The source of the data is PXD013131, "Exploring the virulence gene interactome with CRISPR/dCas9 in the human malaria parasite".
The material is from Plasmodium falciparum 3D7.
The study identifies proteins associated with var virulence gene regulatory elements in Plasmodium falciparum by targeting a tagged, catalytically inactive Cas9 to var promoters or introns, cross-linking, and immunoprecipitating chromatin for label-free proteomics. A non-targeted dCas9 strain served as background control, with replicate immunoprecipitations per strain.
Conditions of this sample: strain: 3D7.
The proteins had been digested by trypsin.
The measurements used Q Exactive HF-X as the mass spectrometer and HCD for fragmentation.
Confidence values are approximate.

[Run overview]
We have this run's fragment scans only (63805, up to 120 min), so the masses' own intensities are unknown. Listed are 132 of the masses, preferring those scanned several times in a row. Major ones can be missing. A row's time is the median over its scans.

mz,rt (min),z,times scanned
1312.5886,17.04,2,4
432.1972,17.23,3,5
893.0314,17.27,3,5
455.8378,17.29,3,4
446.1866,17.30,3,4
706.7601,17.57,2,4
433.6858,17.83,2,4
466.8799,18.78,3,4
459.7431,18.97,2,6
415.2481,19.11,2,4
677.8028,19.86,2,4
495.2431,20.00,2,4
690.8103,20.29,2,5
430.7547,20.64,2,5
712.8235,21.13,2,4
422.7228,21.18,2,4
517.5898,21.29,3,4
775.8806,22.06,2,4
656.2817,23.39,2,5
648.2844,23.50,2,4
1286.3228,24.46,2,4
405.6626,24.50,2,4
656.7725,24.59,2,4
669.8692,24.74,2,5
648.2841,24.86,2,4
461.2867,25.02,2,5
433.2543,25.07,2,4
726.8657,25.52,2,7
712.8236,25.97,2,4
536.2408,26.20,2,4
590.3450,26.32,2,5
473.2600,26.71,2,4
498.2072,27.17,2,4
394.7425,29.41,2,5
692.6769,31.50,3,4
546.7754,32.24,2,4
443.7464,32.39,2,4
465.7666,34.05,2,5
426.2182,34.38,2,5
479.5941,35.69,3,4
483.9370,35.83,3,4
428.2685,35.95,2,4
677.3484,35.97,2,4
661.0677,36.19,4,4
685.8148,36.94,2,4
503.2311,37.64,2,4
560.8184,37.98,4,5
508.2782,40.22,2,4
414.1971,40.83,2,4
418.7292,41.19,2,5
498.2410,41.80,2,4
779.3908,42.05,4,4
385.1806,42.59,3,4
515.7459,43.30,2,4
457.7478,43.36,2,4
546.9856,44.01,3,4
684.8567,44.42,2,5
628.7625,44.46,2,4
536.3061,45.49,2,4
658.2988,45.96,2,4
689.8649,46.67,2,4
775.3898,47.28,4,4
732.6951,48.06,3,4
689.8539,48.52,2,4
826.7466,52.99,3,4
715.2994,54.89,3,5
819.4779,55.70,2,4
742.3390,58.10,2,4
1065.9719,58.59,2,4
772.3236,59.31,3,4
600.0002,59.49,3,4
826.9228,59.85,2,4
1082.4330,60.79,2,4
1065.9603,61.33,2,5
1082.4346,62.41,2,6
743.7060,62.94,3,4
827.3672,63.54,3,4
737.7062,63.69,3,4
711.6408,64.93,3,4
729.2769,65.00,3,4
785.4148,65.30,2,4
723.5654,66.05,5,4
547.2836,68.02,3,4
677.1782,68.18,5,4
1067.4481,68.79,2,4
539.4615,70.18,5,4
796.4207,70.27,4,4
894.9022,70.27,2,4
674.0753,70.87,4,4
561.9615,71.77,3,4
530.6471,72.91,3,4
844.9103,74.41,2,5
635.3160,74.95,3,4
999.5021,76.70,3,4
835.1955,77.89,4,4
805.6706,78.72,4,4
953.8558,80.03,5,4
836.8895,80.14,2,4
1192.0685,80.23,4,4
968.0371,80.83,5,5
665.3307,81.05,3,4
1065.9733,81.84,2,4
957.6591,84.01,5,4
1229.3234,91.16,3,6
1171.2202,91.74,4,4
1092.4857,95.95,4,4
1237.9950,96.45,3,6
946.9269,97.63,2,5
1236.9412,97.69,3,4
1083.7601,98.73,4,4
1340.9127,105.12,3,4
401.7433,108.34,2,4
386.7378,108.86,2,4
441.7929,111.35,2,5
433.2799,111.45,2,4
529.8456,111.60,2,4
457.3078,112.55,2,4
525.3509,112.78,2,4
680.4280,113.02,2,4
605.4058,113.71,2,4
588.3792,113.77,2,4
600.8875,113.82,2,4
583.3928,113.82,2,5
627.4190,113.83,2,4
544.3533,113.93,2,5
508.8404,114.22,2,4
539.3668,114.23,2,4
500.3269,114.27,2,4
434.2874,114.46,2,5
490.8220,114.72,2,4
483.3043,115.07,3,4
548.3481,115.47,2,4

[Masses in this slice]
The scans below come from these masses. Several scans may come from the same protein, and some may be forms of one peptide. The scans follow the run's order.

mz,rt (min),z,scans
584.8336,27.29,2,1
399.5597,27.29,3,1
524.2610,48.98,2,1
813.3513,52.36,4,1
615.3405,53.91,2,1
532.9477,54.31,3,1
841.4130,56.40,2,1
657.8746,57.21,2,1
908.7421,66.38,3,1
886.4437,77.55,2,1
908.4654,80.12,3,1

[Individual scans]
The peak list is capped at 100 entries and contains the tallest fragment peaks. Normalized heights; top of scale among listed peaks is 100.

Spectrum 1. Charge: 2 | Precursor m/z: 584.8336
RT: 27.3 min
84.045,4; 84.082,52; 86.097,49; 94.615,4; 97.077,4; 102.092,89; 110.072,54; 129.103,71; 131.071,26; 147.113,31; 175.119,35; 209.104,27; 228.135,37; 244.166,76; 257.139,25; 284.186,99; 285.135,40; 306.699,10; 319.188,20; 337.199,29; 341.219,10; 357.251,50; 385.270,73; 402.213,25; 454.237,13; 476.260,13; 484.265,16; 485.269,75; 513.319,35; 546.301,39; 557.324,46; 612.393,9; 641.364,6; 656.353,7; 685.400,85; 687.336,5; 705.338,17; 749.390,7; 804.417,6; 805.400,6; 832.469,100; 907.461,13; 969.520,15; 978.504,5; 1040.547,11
Possible identities:
* KAHFTAPAGLR | 0.99
Interpreted peaks:
| m/z | ion |
|---|---|
| 84.082 | immonium K-17 |
| 86.097 | immonium L/I |
| 110.072 | immonium H |
| 175.119 | y1 |
| 319.188 | b3-18 |
| 337.199 | b3 |
| 476.260 | y9-18^2 |
| 484.265 | b4 |
| 485.269 | y9^2 |
| 513.319 | y5 |
| 656.353 | b6 |
| 685.400 | y7 |
| 832.469 | y8 |
| 969.520 | y9 |

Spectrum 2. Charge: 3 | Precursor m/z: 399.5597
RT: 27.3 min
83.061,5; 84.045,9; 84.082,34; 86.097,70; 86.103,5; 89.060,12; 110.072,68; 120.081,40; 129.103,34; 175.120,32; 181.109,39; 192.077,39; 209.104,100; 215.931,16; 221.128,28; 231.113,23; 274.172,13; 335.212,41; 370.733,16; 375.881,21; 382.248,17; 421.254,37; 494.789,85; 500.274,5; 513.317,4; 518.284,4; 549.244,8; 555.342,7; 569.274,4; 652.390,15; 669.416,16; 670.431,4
Possible identities:
* AHFTAPAGLRR | 0.99
Interpreted peaks:
| m/z | ion |
|---|---|
| 86.097 | immonium L/I |
| 110.072 | immonium H |
| 120.081 | immonium F |
| 175.120 | y1 |
| 181.109 | a2 |
| 209.104 | b2 |
| 335.212 | y6^2 |
| 370.733 | y7^2 |
| 375.881 | y10^3 |
| 421.254 | y8^2 |
| 494.789 | y9^2 |
| 555.342 | y5-17 |
| 652.390 | y6-17 |
| 669.416 | y6 |

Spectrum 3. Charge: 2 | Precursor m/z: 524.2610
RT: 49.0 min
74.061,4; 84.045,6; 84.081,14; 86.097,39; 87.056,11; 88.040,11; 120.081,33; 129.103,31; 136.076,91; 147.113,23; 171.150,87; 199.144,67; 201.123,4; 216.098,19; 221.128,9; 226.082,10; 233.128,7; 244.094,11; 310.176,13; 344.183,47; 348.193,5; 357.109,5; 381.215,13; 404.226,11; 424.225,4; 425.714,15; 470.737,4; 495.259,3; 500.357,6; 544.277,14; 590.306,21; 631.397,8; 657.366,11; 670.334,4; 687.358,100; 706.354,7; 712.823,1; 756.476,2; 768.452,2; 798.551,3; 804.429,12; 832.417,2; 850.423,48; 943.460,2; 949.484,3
Possible identities:
* NEFLYAYK | 0.99
Interpreted peaks:
| m/z | ion |
|---|---|
| 84.045 | immonium E-18 |
| 84.081 | immonium K-17 |
| 86.097 | immonium L/I |
| 87.056 | a1 |
| 120.081 | immonium F |
| 129.103 | y1-18 |
| 136.076 | immonium Y |
| 147.113 | y1 |
| 216.098 | a2 |
| 226.082 | b2-18 |
| 244.094 | b2 |
| 310.176 | y2 |
| 348.193 | internal LYA |
| 381.215 | y3 |
| 424.225 | internal FLY |
| 495.259 | internal FLYA |
| 544.277 | y4 |
| 657.366 | y5 |
| 804.429 | y6 |

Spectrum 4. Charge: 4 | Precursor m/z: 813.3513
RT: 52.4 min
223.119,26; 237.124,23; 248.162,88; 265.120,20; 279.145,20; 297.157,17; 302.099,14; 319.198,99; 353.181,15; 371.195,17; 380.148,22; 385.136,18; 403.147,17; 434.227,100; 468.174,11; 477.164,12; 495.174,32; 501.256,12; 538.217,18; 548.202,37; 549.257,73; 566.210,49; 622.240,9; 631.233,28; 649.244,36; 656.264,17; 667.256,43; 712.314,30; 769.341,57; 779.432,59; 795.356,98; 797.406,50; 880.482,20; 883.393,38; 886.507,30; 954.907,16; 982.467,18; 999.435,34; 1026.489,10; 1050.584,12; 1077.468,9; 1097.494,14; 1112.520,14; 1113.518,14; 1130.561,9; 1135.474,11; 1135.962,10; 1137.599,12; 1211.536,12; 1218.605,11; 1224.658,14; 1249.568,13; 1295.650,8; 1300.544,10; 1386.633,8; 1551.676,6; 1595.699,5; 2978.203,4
Possible identities:
* NSTSHEINVDNMNNYMHHLYNNNDMTK | 0.90
Interpreted peaks:
| m/z | ion |
|---|---|
| 248.162 | y2 |
| 549.257 | b10^2 |
| 656.264 | b6 |
| 769.341 | b7 |
| 883.393 | b8 |
| 954.907 | y15^2 |
| 982.467 | b9 |
| 999.435 | y8 |
| 1077.468 | y17^2 |
| 1097.494 | b10 |
| 1112.520 | y9 |
| 1113.518 | y9 iso1 |
| 1211.536 | b11 |
| 1249.568 | y10 |
| 1386.633 | y11 |

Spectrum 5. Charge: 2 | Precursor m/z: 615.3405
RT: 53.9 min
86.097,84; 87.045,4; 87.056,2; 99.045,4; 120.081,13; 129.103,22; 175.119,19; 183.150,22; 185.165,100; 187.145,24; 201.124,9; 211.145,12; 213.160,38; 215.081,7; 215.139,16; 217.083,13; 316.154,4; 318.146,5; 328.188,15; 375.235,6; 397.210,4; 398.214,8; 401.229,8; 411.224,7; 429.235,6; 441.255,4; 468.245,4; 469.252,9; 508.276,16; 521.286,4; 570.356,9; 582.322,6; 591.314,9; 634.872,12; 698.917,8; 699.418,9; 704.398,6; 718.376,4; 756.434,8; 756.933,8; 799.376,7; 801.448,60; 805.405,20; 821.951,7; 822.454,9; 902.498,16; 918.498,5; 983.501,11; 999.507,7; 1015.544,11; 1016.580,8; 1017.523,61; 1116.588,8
Possible identities:
* IVDTPLSESLR | 0.99
Interpreted peaks:
| m/z | ion |
|---|---|
| 86.097 | immonium L/I |
| 175.119 | y1 |
| 183.150 | internal PL-28 |
| 185.165 | a2 |
| 201.124 | internal LS |
| 211.145 | internal PL |
| 213.160 | b2 |
| 217.083 | internal DT |
| 316.154 | internal VDT |
| 328.188 | b3 |
| 375.235 | y3 |
| 401.229 | y7^2 |
| 411.224 | b4-18 |
| 429.235 | b4 |
| 508.276 | b5-18 |
| 591.314 | y5 |
| 704.398 | y6 |
| 801.448 | y7 |
| 902.498 | y8 |
| 999.507 | y9-18 |
| 1017.523 | y9 |
| 1116.588 | y10 |

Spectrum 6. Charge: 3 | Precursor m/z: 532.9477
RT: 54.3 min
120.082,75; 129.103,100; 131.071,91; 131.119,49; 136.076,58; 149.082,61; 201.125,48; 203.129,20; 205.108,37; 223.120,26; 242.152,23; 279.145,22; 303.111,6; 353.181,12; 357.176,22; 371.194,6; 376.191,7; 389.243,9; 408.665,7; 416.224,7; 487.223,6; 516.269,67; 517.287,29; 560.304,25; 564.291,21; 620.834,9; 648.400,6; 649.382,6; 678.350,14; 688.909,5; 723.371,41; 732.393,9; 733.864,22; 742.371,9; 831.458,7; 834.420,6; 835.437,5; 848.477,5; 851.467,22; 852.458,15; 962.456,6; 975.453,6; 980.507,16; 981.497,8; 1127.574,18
Possible identities:
* LQDIFEKYGNIEK | 0.99
Interpreted peaks:
| m/z | ion |
|---|---|
| 120.082 | immonium F |
| 129.103 | y1-18 |
| 136.076 | immonium Y |
| 242.152 | b2 |
| 353.181 | y6-18^2 |
| 357.176 | b3 |
| 389.243 | y3 |
| 560.304 | y5 |
| 564.291 | y9^2 |
| 620.834 | y10^2 |
| 678.350 | y11^2 |
| 723.371 | y6 |
| 733.864 | y12-17^2 |
| 742.371 | y12^2 |
| 851.467 | y7 |
| 980.507 | y8 |
| 1127.574 | y9 |

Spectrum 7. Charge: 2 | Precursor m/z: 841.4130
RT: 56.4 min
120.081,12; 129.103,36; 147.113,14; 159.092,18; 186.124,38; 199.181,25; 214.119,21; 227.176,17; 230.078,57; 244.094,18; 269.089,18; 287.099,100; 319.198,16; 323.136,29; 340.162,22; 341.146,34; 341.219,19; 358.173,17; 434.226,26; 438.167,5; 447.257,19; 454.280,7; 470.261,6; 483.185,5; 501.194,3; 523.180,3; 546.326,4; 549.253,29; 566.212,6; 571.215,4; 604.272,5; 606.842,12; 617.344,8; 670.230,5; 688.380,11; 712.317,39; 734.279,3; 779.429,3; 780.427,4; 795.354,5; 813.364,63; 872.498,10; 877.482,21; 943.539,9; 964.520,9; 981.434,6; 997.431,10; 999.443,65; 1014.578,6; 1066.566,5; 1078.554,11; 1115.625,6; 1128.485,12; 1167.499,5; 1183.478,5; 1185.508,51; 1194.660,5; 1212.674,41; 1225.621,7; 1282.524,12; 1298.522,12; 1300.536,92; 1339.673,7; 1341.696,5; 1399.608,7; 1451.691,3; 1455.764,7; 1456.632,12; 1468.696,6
Possible identities:
* NVENFNSPSFVSVNK | 0.90
Interpreted peaks:
| m/z | ion |
|---|---|
| 120.081 | immonium F |
| 129.103 | y1-18 |
| 147.113 | y1 |
| 186.124 | a2 |
| 214.119 | b2 |
| 447.257 | y4 |
| 546.326 | y5 |
| 604.272 | b5 |
| 780.427 | y7 |
| 877.482 | y8 |
| 964.520 | y9 |
| 1078.554 | y10 |
| 1225.621 | y11 |
| 1339.673 | y12 |
| 1451.691 | y13-17 |
| 1468.696 | y13 |
Looks chimeric with: IINEPTAAAIAYGLHK, 2+, precursor 841.47. Ions: b2 227.176, b3 341.219, y4 454.280, b4 470.261, y5 617.344, y6 688.380, y8 872.498, y9 943.539, y10 1014.578, y11 1115.625, y12 1212.674, y14 1455.764

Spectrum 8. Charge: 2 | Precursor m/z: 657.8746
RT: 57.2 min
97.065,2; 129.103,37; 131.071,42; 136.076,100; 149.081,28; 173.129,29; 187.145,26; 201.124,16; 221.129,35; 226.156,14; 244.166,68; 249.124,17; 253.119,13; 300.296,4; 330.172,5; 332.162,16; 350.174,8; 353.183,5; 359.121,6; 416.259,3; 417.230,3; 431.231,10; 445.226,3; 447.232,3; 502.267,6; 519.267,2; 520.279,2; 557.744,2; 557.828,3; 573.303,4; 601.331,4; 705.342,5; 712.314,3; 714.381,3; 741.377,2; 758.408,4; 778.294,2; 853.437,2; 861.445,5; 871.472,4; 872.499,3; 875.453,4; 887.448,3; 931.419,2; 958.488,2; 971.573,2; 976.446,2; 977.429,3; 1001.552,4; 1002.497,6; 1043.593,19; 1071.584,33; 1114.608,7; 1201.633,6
Possible identities:
* SILEDRFPIPK | 0.98
Interpreted peaks:
| m/z | ion |
|---|---|
| 129.103 | y1-18 |
| 173.129 | a2 |
| 201.124 | b2 |
| 226.156 | y2-18 |
| 244.166 | y2 |
| 431.231 | b7^2 |
| 714.381 | b6 |
| 861.445 | b7 |
| 872.499 | y7 |
| 958.488 | b8 |
| 1001.552 | y8 |
| 1043.593 | a9 |
| 1071.584 | b9 |

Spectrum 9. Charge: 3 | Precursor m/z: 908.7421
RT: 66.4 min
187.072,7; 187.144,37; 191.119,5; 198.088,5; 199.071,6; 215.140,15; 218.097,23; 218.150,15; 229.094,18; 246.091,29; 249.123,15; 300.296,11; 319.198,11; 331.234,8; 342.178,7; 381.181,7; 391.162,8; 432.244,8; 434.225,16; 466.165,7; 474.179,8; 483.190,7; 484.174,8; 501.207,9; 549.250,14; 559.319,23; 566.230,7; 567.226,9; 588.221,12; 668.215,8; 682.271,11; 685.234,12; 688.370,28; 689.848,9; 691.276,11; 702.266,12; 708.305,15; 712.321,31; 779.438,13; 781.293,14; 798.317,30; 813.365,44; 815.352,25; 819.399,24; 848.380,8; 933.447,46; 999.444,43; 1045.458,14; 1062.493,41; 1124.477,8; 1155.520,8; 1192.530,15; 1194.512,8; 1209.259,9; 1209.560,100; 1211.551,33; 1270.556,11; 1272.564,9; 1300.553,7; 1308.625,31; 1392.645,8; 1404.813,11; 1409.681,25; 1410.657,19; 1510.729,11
Possible identities:
* NMNNNNIGNNNTTVFENMENNLAK | 0.99
Interpreted peaks:
| m/z | ion |
|---|---|
| 218.097 | a2 |
| 218.150 | y2 |
| 229.094 | internal NN |
| 246.091 | b2 |
| 331.234 | y3 |
| 342.178 | internal NNI |
| 391.162 | internal FEN |
| 474.179 | b4 |
| 559.319 | y5 |
| 588.221 | b5 |
| 685.234 | b6-17 |
| 688.370 | y6 |
| 702.266 | b6 |
| 798.317 | b7-17 |
| 815.352 | b7 |
| 819.399 | y7 |
| 933.447 | y8 |
| 1045.458 | y9-17 |
| 1062.493 | y9 |
| 1192.530 | y10-17 |
| 1209.560 | y10 |
| 1308.625 | y11 |
| 1392.645 | y12-17 |
| 1409.681 | y12 |
| 1510.729 | y13 |

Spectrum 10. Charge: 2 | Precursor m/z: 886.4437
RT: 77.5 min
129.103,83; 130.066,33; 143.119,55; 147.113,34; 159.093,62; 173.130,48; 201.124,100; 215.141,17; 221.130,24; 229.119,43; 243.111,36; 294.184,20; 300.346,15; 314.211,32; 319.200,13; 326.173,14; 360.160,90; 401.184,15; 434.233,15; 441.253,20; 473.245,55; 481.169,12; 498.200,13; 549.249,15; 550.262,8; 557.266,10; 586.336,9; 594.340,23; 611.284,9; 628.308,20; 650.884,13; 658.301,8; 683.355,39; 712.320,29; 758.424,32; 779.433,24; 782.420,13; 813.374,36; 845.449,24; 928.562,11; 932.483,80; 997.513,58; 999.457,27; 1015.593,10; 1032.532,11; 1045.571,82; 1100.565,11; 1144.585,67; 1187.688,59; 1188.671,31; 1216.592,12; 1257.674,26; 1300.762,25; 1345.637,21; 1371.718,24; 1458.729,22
Possible identities:
* SANQNLFTNVNQFFK | 0.99
Interpreted peaks:
| m/z | ion |
|---|---|
| 129.103 | y1-18 |
| 147.113 | y1 |
| 294.184 | y2 |
| 401.184 | b4 |
| 441.253 | y3 |
| 498.200 | b5-17 |
| 611.284 | b6-17 |
| 628.308 | b6 |
| 683.355 | y5 |
| 782.420 | y6 |
| 997.513 | y8 |
| 1144.585 | y9 |
| 1257.674 | y10 |
| 1371.718 | y11 |

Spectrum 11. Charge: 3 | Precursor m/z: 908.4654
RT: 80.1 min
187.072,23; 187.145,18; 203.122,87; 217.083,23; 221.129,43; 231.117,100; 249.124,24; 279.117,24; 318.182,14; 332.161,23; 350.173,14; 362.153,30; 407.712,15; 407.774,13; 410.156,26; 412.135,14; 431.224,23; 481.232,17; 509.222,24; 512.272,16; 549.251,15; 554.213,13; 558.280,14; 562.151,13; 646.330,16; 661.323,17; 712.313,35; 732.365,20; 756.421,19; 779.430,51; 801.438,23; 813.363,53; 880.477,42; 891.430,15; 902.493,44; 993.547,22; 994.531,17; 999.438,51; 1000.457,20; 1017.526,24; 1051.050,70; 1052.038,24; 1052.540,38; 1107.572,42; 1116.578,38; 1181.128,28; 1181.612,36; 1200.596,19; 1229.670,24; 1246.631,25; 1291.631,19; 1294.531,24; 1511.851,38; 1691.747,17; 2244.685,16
Possible identities:
* VMMFIGGADTTSPGKIVDTPLSESLR via the M+1 peak | 0.90
Interpreted peaks:
| m/z | ion |
|---|---|
| 187.072 | internal AD |
| 203.122 | a2 |
| 217.083 | internal DT |
| 231.117 | b2 |
| 279.117 | internal MF |
| 318.182 | internal FIG |
| 362.153 | b3 |
| 410.156 | internal MMF |
| 509.222 | b4 |
| 661.323 | b6-18 |
| 756.421 | y14^2 |
| 801.438 | y7 |
| 902.493 | y8 |
| 1017.526 | y9 |
| 1051.050 | y21^2 |
| 1107.572 | y22^2 |
| 1116.578 | y10 |
| 1181.128 | y23^2 |
| 1229.670 | y11 |
| 1246.631 | y24^2 |
| 1511.851 | y14 |

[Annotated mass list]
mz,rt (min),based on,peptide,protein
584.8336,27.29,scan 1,KAHFTAPAGLR,"60S ribosomal protein L26, putative (O77364)"
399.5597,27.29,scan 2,AHFTAPAGLRR,"60S ribosomal protein L26, putative (O77364)"
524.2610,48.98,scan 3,NEFLYAYK,GYF domain-containing protein (C6KSP3)
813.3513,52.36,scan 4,NSTSHEINVDNMNNYMHHLYNNNDMTK,GYF domain-containing protein (C6KSP3)
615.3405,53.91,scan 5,IVDTPLSESLR,pfsec23
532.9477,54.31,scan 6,LQDIFEKYGNIEK,"Transformer-2 protein homolog beta, putative (Q8IK12)"
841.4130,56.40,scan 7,NVENFNSPSFVSVNK,GYF domain-containing protein (C6KSP3)
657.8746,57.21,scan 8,SILEDRFPIPK,pfsec23
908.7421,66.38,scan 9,NMNNNNIGNNNTTVFENMENNLAK,GYF domain-containing protein (C6KSP3)
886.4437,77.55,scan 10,SANQNLFTNVNQFFK,"GTP-binding protein, putative (Q8IKL1)"
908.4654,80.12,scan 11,VMMFIGGADTTSPGKIVDTPLSESLR via the M+1 peak,pfsec23

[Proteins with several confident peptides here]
- Scans 1 and 2: 2 peptides of 60S ribosomal protein L26, putative (PF3D7_0312800, O77364). These scans cover residues 16-27 of its 126 residues.
- Scans 3, 4, 7 and 9: 4 peptides of GYF domain-containing protein (PF3D7_0604500, C6KSP3). These scans cover residues 115-122, 403-429, 526-540 and 778-801 of its 2874 residues.
- Scans 5, 8 and 11: 3 peptides of Protein transport protein SEC23 (pfsec23, Q8IB60). These scans cover residues 277-302 and 686-696 of its 759 residues.